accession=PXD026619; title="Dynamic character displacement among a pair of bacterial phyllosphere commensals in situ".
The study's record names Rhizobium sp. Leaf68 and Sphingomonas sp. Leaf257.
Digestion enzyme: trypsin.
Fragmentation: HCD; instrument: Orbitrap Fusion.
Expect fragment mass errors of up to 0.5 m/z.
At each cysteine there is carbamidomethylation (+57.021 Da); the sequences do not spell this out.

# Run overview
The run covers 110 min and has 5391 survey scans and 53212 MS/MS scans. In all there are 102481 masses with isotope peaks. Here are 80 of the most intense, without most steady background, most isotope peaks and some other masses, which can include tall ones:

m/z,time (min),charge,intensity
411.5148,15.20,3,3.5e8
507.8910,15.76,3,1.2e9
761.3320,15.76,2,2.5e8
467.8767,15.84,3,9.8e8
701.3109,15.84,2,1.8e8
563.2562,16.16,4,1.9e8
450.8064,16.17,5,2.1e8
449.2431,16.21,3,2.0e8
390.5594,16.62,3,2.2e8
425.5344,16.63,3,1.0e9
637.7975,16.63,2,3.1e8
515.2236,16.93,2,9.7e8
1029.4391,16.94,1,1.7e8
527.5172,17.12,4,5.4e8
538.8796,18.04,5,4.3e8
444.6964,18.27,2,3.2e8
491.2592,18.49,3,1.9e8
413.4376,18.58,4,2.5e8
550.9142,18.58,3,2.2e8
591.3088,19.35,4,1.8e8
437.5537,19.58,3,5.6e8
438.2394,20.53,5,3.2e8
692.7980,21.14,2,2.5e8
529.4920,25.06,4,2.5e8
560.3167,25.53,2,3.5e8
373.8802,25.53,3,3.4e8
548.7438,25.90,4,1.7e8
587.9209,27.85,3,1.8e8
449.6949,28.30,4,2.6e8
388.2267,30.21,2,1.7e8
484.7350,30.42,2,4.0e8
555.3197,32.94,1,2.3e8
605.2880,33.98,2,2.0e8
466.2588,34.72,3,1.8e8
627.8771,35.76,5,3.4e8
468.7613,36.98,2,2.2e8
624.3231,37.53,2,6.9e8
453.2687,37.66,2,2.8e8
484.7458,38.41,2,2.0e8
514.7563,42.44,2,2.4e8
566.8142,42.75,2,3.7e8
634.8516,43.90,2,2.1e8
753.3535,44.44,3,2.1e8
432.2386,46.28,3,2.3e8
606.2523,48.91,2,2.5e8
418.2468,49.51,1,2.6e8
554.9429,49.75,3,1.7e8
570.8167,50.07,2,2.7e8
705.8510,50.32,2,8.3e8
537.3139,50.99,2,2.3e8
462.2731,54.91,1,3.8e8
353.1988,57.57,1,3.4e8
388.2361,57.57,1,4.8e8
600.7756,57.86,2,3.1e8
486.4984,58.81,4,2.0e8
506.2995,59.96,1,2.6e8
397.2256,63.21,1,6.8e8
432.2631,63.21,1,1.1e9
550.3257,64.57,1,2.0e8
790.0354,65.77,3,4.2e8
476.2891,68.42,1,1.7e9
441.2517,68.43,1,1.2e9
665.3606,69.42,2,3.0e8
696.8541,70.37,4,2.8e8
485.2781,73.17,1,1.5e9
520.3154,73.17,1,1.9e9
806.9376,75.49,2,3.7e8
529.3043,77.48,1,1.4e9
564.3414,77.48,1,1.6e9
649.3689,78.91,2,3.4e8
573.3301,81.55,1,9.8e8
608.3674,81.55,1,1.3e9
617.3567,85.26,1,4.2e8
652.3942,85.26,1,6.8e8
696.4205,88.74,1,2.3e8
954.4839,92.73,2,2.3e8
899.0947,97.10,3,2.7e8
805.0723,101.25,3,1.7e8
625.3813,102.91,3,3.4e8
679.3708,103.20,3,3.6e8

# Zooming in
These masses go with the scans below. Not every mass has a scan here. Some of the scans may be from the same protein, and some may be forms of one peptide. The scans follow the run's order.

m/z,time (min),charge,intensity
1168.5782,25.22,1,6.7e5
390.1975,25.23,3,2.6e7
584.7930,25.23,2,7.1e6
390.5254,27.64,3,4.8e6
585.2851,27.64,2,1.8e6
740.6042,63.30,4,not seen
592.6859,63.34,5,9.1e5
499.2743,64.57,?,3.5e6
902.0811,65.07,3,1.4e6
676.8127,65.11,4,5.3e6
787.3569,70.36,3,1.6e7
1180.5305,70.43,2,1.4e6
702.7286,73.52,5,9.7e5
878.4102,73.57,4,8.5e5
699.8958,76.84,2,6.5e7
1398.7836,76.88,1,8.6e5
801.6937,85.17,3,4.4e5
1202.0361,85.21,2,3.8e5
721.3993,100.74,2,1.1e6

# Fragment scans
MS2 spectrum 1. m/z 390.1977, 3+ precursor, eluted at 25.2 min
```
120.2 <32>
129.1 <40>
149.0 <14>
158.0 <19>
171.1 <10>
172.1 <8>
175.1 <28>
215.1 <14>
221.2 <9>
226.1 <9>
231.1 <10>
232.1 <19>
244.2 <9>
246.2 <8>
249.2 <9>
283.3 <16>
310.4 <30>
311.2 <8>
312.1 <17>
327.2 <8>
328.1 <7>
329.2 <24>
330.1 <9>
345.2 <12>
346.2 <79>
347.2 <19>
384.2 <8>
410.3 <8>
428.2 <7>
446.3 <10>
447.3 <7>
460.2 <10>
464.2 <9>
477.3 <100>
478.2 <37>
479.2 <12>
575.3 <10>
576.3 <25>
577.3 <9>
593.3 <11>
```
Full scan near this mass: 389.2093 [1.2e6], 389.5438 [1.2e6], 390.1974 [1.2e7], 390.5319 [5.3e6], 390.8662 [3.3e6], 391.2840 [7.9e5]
Candidate: TDKTFVMNGR (prob. 0.99)
Protein: TonB-dependent receptor (N4G62_03920, A0ABU5LMK3, Sphingomonas sanguinis)
Fragment annotation: 175.1 y1 | 232.1 y2 | 346.2 y3 | 477.3 y4 | 576.3 y5 | 345.2 b3 | 446.3 b4 | 593.3 b5 | 215.1 y2-NH3 | 329.2 y3-NH3 | 327.2 b3-H2O | 428.2 b4-H2O | 575.3 b5-H2O | 460.2 y4-NH3 or b8-H2O^2 | 384.2 p-H2O^3 | 120.2 immonium F | 478.2 y4 isotope | 577.3 y5 isotope

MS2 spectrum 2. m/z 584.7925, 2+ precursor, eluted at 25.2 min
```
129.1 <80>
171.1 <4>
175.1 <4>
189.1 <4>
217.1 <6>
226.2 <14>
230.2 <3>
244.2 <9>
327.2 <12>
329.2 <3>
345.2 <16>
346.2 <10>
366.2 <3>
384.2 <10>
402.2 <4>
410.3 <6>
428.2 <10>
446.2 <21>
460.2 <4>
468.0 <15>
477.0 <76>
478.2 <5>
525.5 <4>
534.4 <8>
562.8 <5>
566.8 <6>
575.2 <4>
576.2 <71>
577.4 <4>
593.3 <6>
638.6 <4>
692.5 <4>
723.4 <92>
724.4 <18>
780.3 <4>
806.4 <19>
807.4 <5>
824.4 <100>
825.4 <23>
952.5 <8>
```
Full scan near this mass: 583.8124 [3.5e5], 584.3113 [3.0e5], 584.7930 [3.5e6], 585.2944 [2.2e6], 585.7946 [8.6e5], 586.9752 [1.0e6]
The same neutral mass as scan 1, at another charge and at about the same time. Recurring here: scan 1's b3, b4, b5, y1 and y3.
Candidate: TDKTFVMNGR (prob. 0.99)
Protein: TonB-dependent receptor (N4G62_03920, A0ABU5LMK3, Sphingomonas sanguinis)
Fragment annotation: 175.1 y1 | 346.2 y3 | 723.4 y6 | 824.4 y7 | 952.5 y8 | 477.0 y8^2 | 534.4 y9^2 | 217.1 b2 | 345.2 b3 | 446.2 b4 | 593.3 b5 | 692.5 b6 | 329.2 y3-NH3 | 460.2 y4-NH3 | 468.0 y8-H2O^2 | 327.2 b3-H2O | 428.2 b4-H2O | 189.1 a2 | 806.4 b7-NH3 or y7-H2O | 724.4 y6 isotope | 825.4 y7 isotope

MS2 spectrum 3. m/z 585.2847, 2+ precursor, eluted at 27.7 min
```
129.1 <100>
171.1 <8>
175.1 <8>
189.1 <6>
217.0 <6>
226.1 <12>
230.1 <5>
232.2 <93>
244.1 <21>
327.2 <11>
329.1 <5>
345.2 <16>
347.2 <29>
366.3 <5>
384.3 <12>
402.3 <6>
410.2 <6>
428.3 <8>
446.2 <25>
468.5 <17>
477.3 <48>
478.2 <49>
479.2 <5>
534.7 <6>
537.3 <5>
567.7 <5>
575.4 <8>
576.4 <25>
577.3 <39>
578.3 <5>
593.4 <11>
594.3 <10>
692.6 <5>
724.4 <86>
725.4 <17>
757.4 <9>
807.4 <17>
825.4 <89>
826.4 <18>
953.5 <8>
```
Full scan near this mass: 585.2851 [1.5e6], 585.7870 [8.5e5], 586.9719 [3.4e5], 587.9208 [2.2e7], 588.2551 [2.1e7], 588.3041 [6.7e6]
Compared with scan 1, the neutral mass is about 0.98 Da heavier. Recurring here: scan 1's b3, b4, b5, y1 and y2.
Candidate: TDKTFVMN[+0.9840]GR (prob. 0.99)
Protein: TonB-dependent receptor (N4G62_03920, A0ABU5LMK3, Sphingomonas sanguinis)
Fragment annotation: 175.1 y1 | 232.2 y2 | 347.2 y3 | 478.2 y4 | 577.3 y5 | 724.4 y6 | 825.4 y7 | 953.5 y8 | 477.3 y8^2 | 534.7 y9^2 | 217.0 b2 | 345.2 b3 | 446.2 b4 | 593.4 b5 | 692.6 b6 | 329.1 y3-H2O | 807.4 y7-H2O | 468.5 y8-H2O^2 | 327.2 b3-H2O | 428.3 b4-H2O | 189.1 a2 | 479.2 y4 isotope | 578.3 y5 isotope | 725.4 y6 isotope | 826.4 y7 isotope

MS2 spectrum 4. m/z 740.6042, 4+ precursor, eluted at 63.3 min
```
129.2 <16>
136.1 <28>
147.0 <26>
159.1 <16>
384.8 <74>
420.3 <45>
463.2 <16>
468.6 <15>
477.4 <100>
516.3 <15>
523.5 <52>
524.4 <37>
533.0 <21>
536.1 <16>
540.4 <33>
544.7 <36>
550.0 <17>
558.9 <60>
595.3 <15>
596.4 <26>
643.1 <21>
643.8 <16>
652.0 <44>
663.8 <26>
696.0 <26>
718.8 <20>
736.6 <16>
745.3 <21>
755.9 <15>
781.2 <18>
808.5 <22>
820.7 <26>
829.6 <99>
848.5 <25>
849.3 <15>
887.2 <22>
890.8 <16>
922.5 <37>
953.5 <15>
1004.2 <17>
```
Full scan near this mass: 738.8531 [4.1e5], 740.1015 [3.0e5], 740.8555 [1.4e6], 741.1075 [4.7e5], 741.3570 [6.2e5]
Candidate: VRFHLDANYADPAYSFQNETTRTDK (prob. 0.90)
Protein: TonB-dependent receptor (N4G62_03920, A0ABU5LMK3, Sphingomonas sanguinis)
Fragment annotation: 147.0 y1 | 745.3 y12^2 | 781.2 y13^2 | 829.6 y14^2 | 887.2 y15^2 | 922.5 y16^2 | 1004.2 y17^2 | 540.4 b4 | 384.8 b6^2 | 420.3 b7^2 | 953.5 b8 | 477.4 b8^2 | 558.9 b9^2 | 652.0 b11^2 | 663.8 y11^2 or y17-H2O^3 | 808.5 b14-H2O^2 or b21-H2O^3 | 136.1 immonium Y

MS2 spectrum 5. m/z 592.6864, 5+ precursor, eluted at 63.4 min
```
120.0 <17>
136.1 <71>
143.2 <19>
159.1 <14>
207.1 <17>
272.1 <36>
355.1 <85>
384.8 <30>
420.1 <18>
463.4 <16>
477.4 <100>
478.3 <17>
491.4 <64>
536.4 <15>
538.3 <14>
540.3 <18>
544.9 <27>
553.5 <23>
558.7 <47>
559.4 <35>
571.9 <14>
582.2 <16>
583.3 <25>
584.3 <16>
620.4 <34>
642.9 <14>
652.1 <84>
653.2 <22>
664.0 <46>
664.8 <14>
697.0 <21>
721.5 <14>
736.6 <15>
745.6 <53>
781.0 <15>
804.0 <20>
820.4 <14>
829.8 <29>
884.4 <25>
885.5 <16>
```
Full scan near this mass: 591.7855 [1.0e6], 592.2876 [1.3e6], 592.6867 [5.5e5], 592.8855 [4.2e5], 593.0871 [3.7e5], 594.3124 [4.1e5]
Same neutral mass as scan 4, at another charge and at about the same time. Recurring here: scan 4's b4, b6^2, b8^2, b9^2, b11^2, y12^2 and y14^2.
Candidate: VRFHLDANYADPAYSFQNETTRTDK (prob. 0.99)
Protein: TonB-dependent receptor (N4G62_03920, A0ABU5LMK3, Sphingomonas sanguinis)
Fragment annotation: 620.4 y5 | 721.5 y6 | 745.6 y12^2 | 829.8 y14^2 | 553.5 y14^3 | 540.3 b4 | 384.8 b6^2 | 477.4 b8^2 | 558.7 b9^2 | 652.1 b11^2 | 820.4 y14-H2O^2 | 781.0 y13^2 or b20^3 | 120.0 immonium F | 136.1 immonium Y

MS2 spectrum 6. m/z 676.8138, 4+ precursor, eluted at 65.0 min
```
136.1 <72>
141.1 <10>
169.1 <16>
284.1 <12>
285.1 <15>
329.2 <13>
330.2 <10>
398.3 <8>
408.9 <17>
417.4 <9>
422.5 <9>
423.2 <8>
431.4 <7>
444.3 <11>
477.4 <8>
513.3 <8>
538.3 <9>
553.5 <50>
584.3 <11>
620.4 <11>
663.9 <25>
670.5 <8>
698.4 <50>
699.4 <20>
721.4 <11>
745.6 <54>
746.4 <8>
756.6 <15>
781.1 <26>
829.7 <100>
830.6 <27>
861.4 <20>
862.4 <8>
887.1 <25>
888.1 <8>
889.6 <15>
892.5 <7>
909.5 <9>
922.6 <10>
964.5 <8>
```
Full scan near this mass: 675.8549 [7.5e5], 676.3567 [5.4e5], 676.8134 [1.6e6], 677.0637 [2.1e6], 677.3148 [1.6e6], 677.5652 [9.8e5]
Compared with scan 4, this peptide measures about 255.16 Da lighter. The peaks in common include scan 4's y12^2, y13^2, y14^2, y15^2 and y16^2. Moved by the same mass, divided by the ion's charge: scan 4's b4 to 285.1 (b2 here), b8 to 698.4 (b6 here), b9^2 to 431.4 (b7^2 here).
Candidate: FHLDANYADPAYSFQNETTRTDK (prob. 0.99)
Protein: TonB-dependent receptor (N4G62_03920, A0ABU5LMK3, Sphingomonas sanguinis)
Fragment annotation: 620.4 y5 | 721.4 y6 | 964.5 y8 | 663.9 y11^2 | 745.6 y12^2 | 781.1 y13^2 | 829.7 y14^2 | 553.5 y14^3 | 887.1 y15^2 | 922.6 y16^2 | 285.1 b2 | 398.3 b3 | 513.3 b4 | 584.3 b5 | 698.4 b6 | 861.4 b7 | 431.4 b7^2 | 136.1 immonium Y | 699.4 b6 isotope | 862.4 b7 isotope

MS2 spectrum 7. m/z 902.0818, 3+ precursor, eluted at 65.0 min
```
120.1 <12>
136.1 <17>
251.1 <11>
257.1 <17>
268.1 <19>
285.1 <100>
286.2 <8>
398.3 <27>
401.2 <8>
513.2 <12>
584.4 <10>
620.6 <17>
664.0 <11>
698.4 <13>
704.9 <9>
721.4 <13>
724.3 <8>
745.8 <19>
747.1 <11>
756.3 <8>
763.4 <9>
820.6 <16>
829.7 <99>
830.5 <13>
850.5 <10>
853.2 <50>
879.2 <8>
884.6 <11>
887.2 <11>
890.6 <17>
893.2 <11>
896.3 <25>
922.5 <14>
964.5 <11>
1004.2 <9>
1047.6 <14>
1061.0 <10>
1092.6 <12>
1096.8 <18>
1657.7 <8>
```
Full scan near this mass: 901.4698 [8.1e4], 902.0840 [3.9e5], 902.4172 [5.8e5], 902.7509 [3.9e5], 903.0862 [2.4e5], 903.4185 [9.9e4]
Same neutral mass as scan 6, in a different charge state and at about the same time. Shared peaks include scan 6's b6, y6, y8, y11^2, y12^2, y14^2, y15^2 and y16^2.
Candidate: FHLDANYADPAYSFQNETTRTDK (prob. 0.99)
Protein: TonB-dependent receptor (N4G62_03920, A0ABU5LMK3, Sphingomonas sanguinis)
Fragment annotation: 721.4 y6 | 850.5 y7 | 964.5 y8 | 1092.6 y9 | 664.0 y11^2 | 745.8 y12^2 | 1657.7 y14 | 829.7 y14^2 | 887.2 y15^2 | 922.5 y16^2 | 1004.2 y17^2 | 1061.0 y18^2 | 1096.8 y19^2 | 853.2 y22^3 | 285.1 b2 | 398.3 b3 | 513.2 b4 | 584.4 b5 | 698.4 b6 | 1047.6 b9 | 820.6 y14-H2O^2 | 724.3 b13-H2O^2 | 257.1 a2 or b4^2 | 620.6 y5 or y10^2 | 896.3 p-H2O^3 | 120.1 immonium F | 136.1 immonium Y

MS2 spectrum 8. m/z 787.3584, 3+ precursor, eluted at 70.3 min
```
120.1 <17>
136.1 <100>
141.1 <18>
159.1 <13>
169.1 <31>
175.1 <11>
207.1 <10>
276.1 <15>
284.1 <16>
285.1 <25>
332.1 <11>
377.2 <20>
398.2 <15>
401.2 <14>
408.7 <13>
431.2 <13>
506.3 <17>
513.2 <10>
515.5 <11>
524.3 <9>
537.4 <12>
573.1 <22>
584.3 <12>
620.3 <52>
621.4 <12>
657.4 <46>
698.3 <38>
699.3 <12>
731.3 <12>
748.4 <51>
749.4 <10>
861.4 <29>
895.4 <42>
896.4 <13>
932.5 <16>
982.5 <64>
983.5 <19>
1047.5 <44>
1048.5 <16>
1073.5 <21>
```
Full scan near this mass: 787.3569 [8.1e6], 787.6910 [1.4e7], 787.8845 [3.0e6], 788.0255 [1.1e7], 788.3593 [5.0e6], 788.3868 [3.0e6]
Compared with scan 7, this peptide measures about 344.17 Da lighter. Recurring here: that scan's b2, b3, b4, b5, b6 and b9. Shifted by that mass, divided by the ion's charge: scan 7's y6 to 377.2 (y3 here), y7 to 506.3 (y4 here), y8 to 620.3 (y5 here), y9 to 748.4 (y6 here), y14^2 to 657.4 (y11^2 here).
Candidate: FHLDANYADPAYSFQNETTR (prob. 0.99)
Protein: TonB-dependent receptor (N4G62_03920, A0ABU5LMK3, Sphingomonas sanguinis)
Fragment annotation: 175.1 y1 | 276.1 y2 | 377.2 y3 | 506.3 y4 | 620.3 y5 | 748.4 y6 | 895.4 y7 | 982.5 y8 | 657.4 y11^2 | 285.1 b2 | 398.2 b3 | 513.2 b4 | 584.3 b5 | 698.3 b6 | 861.4 b7 | 431.2 b7^2 | 932.5 b8 | 1047.5 b9 | 524.3 b9^2 | 731.3 y6-NH3 | 120.1 immonium F | 136.1 immonium Y | 621.4 y5 isotope | 699.3 b6 isotope | 749.4 y6 isotope | 896.4 y7 isotope | 983.5 y8 isotope | 1048.5 b9 isotope

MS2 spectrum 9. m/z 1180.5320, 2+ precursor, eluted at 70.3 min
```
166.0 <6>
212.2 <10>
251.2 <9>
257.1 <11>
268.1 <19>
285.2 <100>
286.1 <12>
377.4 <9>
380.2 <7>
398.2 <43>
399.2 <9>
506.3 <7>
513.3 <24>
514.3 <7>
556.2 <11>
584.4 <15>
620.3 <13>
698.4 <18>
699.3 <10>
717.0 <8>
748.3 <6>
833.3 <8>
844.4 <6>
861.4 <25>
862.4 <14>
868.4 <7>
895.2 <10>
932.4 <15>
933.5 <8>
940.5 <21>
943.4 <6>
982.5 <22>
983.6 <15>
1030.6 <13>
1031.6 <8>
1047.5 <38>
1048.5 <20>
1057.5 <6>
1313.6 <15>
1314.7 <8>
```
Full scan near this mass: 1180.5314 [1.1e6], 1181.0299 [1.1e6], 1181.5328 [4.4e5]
The same neutral mass as scan 8, at another charge and at about the same time. The peaks in common include scan 8's b8, b9, y3, y4, y5, y6, y7 and y8.
Candidate: FHLDANYADPAYSFQNETTR (prob. 0.99)
Protein: TonB-dependent receptor (N4G62_03920, A0ABU5LMK3, Sphingomonas sanguinis)
Fragment annotation: 377.4 y3 | 506.3 y4 | 620.3 y5 | 748.3 y6 | 895.2 y7 | 982.5 y8 | 1313.6 y11 | 285.2 b2 | 398.2 b3 | 513.3 b4 | 584.4 b5 | 698.4 b6 | 861.4 b7 | 932.4 b8 | 1047.5 b9 | 380.2 b3-H2O | 844.4 b7-NH3 | 1030.6 b9-NH3 | 257.1 a2 | 556.2 a5 | 833.3 a7 | 399.2 b3 isotope | 514.3 b4 isotope | 699.3 b6 isotope | 862.4 b7 isotope | 933.5 b8 isotope | 983.6 y8 isotope | 1031.6 b9-NH3 isotope | 1048.5 b9 isotope | 1314.7 y11 isotope

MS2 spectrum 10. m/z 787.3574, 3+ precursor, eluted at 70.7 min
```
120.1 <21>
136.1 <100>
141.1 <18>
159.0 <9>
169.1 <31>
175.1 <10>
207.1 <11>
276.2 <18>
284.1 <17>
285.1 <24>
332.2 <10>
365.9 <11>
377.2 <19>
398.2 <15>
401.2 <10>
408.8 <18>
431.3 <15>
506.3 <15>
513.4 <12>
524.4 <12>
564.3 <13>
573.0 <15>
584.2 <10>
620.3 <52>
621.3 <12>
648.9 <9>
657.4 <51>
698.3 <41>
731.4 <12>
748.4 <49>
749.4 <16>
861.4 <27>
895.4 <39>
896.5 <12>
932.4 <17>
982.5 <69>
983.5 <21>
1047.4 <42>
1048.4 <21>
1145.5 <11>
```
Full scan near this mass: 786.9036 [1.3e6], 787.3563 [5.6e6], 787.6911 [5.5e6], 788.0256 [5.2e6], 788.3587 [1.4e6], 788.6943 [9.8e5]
The same neutral mass as scan 9, at another charge and at about the same time. Shared peaks include that scan's b8, b9, y3, y4, y5, y6, y7 and y8.
Candidate: FHLDANYADPAYSFQNETTR (prob. 0.99)
Protein: TonB-dependent receptor (N4G62_03920, A0ABU5LMK3, Sphingomonas sanguinis)
Fragment annotation: 175.1 y1 | 276.2 y2 | 377.2 y3 | 506.3 y4 | 620.3 y5 | 748.4 y6 | 895.4 y7 | 982.5 y8 | 1145.5 y9 | 657.4 y11^2 | 285.1 b2 | 398.2 b3 | 513.4 b4 | 584.2 b5 | 698.3 b6 | 861.4 b7 | 431.3 b7^2 | 932.4 b8 | 1047.4 b9 | 524.4 b9^2 | 573.0 b10^2 | 731.4 y6-NH3 | 120.1 immonium F | 136.1 immonium Y | 621.3 y5 isotope | 749.4 y6 isotope | 896.5 y7 isotope | 983.5 y8 isotope | 1048.4 b9 isotope

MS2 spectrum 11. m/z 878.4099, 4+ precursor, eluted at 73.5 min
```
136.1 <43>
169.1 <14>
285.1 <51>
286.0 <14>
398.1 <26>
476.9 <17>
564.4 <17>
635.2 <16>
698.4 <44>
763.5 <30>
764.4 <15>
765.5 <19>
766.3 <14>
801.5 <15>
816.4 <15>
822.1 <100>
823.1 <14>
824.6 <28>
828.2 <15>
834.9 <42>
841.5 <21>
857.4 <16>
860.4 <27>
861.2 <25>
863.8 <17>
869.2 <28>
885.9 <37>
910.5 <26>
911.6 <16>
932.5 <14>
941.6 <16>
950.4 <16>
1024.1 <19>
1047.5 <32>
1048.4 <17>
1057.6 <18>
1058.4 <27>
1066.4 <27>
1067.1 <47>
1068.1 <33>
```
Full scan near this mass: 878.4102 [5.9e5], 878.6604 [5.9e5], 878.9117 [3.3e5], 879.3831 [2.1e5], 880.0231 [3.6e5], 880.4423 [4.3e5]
Candidate: FHLDANYADPAYSFQNETTRTDKTFVMNGR isolated at M+1 (prob. 0.70); or FHLDANYADPAYSFQN[+0.9840]ETTRTDKTFVMNGR (prob. 0.10); or FHLDANYADPAYSFQNETTRTDKTFVMN[+0.9840]GR (prob. 0.10)
Protein: TonB-dependent receptor (N4G62_03920, A0ABU5LMK3, Sphingomonas sanguinis)
Fragment annotation (first sequence): 824.6 y7 | 885.9 y15^2 | 1066.4 y18^2 | 822.1 y21^3 | 860.4 y22^3 | 285.1 b2 | 398.1 b3 | 698.4 b6 | 932.5 b8 | 1047.5 b9 | 1057.6 y18-H2O^2 | 476.9 y8^2 or y4 | 136.1 immonium Y | 1048.4 b9 isotope

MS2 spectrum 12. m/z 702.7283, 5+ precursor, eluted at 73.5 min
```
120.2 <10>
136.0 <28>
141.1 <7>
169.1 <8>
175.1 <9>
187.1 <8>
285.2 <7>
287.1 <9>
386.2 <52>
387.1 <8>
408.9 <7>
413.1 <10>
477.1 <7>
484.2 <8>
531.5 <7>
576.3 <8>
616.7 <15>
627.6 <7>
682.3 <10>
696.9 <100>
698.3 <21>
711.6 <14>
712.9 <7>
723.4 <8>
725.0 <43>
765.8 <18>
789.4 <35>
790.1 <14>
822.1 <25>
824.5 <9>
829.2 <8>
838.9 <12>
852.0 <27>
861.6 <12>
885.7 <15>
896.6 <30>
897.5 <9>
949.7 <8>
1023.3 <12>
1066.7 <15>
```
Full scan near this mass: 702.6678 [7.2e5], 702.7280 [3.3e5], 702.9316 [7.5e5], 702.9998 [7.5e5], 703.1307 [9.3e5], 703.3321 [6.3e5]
Against scan 6, the neutral mass is about 805.38 Da heavier. Shared peaks include that scan's b2, b6 and b7. Moved by the same mass, divided by the ion's charge: scan 6's y11^2 to 1066.7 (y18^2 here), y14^3 to 822.1 (y21^3 here).
Candidate: FHLDANYADPAYSFQNETTRTDKTFVMNGR (prob. 0.99)
Protein: TonB-dependent receptor (N4G62_03920, A0ABU5LMK3, Sphingomonas sanguinis)
Fragment annotation: 175.1 y1 | 576.3 y5 | 723.4 y6 | 824.5 y7 | 413.1 y7^2 | 885.7 y15^2 | 949.7 y16^2 | 1023.3 y17^2 | 1066.7 y18^2 | 711.6 y18^3 | 765.8 y19^3 | 789.4 y20^3 | 822.1 y21^3 | 285.2 b2 | 698.3 b6 | 861.6 b7 | 120.2 immonium F | 136.0 immonium Y

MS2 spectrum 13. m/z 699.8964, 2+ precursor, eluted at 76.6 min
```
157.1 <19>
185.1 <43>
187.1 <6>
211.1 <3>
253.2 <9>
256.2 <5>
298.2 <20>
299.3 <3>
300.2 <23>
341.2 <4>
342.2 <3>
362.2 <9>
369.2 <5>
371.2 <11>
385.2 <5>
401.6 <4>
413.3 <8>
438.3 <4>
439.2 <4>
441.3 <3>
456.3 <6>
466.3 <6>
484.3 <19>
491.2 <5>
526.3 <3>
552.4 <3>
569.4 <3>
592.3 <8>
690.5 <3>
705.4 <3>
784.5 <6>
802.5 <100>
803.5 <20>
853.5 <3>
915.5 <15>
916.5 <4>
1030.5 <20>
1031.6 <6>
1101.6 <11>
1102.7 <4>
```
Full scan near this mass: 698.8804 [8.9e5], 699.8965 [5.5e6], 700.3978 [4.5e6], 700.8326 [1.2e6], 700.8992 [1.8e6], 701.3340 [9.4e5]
Candidate: IALADLPLTEGGTK (prob. 0.99)
Protein: TonB-dependent receptor (N4G62_03920, A0ABU5LMK3, Sphingomonas sanguinis)
Fragment annotation: 362.2 y4 | 491.2 y5 | 592.3 y6 | 705.4 y7 | 802.5 y8 | 401.6 y8^2 | 915.5 y9 | 1030.5 y10 | 1101.6 y11 | 185.1 b2 | 298.2 b3 | 369.2 b4 | 484.3 b5 | 784.5 y8-H2O | 466.3 b5-H2O | 157.1 a2 | 341.2 a4 | 456.3 a5 | 569.4 a6 | 803.5 y8 isotope | 916.5 y9 isotope | 1031.6 y10 isotope | 1102.7 y11 isotope

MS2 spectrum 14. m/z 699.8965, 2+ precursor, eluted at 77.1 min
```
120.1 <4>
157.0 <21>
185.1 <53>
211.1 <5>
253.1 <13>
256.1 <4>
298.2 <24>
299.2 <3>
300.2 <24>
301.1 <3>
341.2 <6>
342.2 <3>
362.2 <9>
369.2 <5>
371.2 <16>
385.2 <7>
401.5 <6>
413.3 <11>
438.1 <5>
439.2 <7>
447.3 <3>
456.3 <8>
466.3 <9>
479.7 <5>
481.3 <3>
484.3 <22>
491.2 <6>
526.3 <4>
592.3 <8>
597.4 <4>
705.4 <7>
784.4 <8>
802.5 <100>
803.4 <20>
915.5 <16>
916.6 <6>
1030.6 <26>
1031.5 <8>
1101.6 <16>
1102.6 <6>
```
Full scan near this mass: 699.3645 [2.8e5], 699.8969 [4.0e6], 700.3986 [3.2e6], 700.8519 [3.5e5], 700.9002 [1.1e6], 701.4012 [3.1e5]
Same precursor as scan 13 and at about the same time. Shared peaks include that scan's y4, y5, y6, y7, y8, y9, y10 and y11.
Candidate: IALADLPLTEGGTK (prob. 0.99)
Protein: TonB-dependent receptor (N4G62_03920, A0ABU5LMK3, Sphingomonas sanguinis)
Fragment annotation: 362.2 y4 | 491.2 y5 | 592.3 y6 | 705.4 y7 | 802.5 y8 | 915.5 y9 | 1030.6 y10 | 1101.6 y11 | 185.1 b2 | 298.2 b3 | 369.2 b4 | 484.3 b5 | 597.4 b6 | 784.4 y8-H2O | 466.3 b5-H2O | 157.0 a2 | 341.2 a4 | 456.3 a5 | 803.4 y8 isotope | 916.6 y9 isotope | 1031.5 y10 isotope | 1102.6 y11 isotope

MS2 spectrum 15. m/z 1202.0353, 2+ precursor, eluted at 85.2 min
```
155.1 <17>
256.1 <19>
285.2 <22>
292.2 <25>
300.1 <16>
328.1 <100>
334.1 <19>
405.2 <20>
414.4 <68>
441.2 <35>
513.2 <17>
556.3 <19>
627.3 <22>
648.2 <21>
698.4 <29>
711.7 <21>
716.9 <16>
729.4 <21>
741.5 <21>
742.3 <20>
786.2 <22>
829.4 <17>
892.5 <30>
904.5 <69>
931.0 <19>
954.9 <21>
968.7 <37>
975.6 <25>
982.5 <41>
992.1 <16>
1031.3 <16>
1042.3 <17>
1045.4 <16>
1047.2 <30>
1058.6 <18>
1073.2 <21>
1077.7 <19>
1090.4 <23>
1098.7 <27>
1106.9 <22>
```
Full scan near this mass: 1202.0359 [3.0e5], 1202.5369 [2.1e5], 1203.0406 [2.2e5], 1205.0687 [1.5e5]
Against scan 8, the neutral mass is about 43.00 Da heavier. Recurring here: scan 8's y8. Shifted by that mass: that scan's b2 to 328.1, b3 to 441.2, b4 to 556.3, b5 to 627.3, b6 to 741.5.
Candidate: [+43.0058]-FHLDANYADPAYSFQNETTR (prob. 0.85)
Protein: TonB-dependent receptor (N4G62_03920, A0ABU5LMK3, Sphingomonas sanguinis)
Fragment annotation: 982.5 y8 | 328.1 b2 | 441.2 b3 | 556.3 b4 | 627.3 b5 | 741.5 b6 | 904.5 b7 | 975.6 b8 | 1090.4 b9 | 892.5 b15^2 | 300.1 a2

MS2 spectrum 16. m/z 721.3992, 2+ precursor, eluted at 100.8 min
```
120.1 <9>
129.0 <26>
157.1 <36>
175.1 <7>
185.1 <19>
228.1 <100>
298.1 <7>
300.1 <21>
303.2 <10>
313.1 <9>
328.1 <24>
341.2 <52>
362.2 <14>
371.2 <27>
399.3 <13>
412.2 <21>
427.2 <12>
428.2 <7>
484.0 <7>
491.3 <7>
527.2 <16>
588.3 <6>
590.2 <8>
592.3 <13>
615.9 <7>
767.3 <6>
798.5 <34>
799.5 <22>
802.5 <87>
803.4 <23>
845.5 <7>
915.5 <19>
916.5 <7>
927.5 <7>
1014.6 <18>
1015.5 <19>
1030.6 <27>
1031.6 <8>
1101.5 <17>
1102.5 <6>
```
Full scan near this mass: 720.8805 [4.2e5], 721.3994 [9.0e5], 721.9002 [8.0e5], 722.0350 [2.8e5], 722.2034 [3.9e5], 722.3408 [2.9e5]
Relative to scan 14, this peptide measures about 43.01 Da heavier. Recurring here: scan 14's y4, y5, y6, y8, y9, y10 and y11. Moved by the same mass: scan 14's b2 to 228.1, b3 to 341.2, b4 to 412.2, b5 to 527.2.
Candidate: [+43.0058]-IALADLPLTEGGTK (prob. 0.90)
Protein: TonB-dependent receptor (N4G62_03920, A0ABU5LMK3, Sphingomonas sanguinis)
Fragment annotation: 362.2 y4 | 491.3 y5 | 592.3 y6 | 802.5 y8 | 915.5 y9 | 1030.6 y10 | 1101.5 y11 | 157.1 b1 | 228.1 b2 | 341.2 b3 | 412.2 b4 | 527.2 b5 | 313.1 a3 | 129.0 a1 or y1-H2O | 803.4 y8 isotope | 916.5 y9 isotope | 1031.6 y10 isotope | 1102.5 y11 isotope

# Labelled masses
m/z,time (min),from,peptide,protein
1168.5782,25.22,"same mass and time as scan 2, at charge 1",TDKTFVMNGR,TonB-dependent receptor (A0ABU5LMK3)
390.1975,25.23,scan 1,TDKTFVMNGR,TonB-dependent receptor (A0ABU5LMK3)
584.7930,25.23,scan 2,TDKTFVMNGR,TonB-dependent receptor (A0ABU5LMK3)
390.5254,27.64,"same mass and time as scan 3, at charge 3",TDKTFVMN[+0.9840]GR,TonB-dependent receptor (A0ABU5LMK3)
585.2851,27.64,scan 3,TDKTFVMN[+0.9840]GR,TonB-dependent receptor (A0ABU5LMK3)
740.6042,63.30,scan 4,VRFHLDANYADPAYSFQNETTRTDK,TonB-dependent receptor (A0ABU5LMK3)
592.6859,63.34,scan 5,VRFHLDANYADPAYSFQNETTRTDK,TonB-dependent receptor (A0ABU5LMK3)
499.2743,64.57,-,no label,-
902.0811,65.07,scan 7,FHLDANYADPAYSFQNETTRTDK,TonB-dependent receptor (A0ABU5LMK3)
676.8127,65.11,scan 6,FHLDANYADPAYSFQNETTRTDK,TonB-dependent receptor (A0ABU5LMK3)
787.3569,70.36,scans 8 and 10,FHLDANYADPAYSFQNETTR,TonB-dependent receptor (A0ABU5LMK3)
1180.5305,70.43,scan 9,FHLDANYADPAYSFQNETTR,TonB-dependent receptor (A0ABU5LMK3)
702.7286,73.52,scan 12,FHLDANYADPAYSFQNETTRTDKTFVMNGR,TonB-dependent receptor (A0ABU5LMK3)
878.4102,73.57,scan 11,FHLDANYADPAYSFQNETTRTDKTFVMNGR isolated at M+1 (uncertain),TonB-dependent receptor (A0ABU5LMK3)
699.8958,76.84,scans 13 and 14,IALADLPLTEGGTK,TonB-dependent receptor (A0ABU5LMK3)
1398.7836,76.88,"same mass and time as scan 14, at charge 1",IALADLPLTEGGTK,TonB-dependent receptor (A0ABU5LMK3)
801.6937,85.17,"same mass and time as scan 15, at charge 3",[+43.0058]-FHLDANYADPAYSFQNETTR,TonB-dependent receptor (A0ABU5LMK3)
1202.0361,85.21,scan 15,[+43.0058]-FHLDANYADPAYSFQNETTR,TonB-dependent receptor (A0ABU5LMK3)
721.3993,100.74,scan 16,[+43.0058]-IALADLPLTEGGTK,TonB-dependent receptor (A0ABU5LMK3)

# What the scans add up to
- Scans 1, 2, 3, 4, 5, 6, 7, 8, 9, 10, 11, 12, 13, 14, 15 and 16: 6 peptides of TonB-dependent receptor (N4G62_03920, A0ABU5LMK3, Sphingomonas sanguinis). These scans cover residues 710-755 of its 802 residues.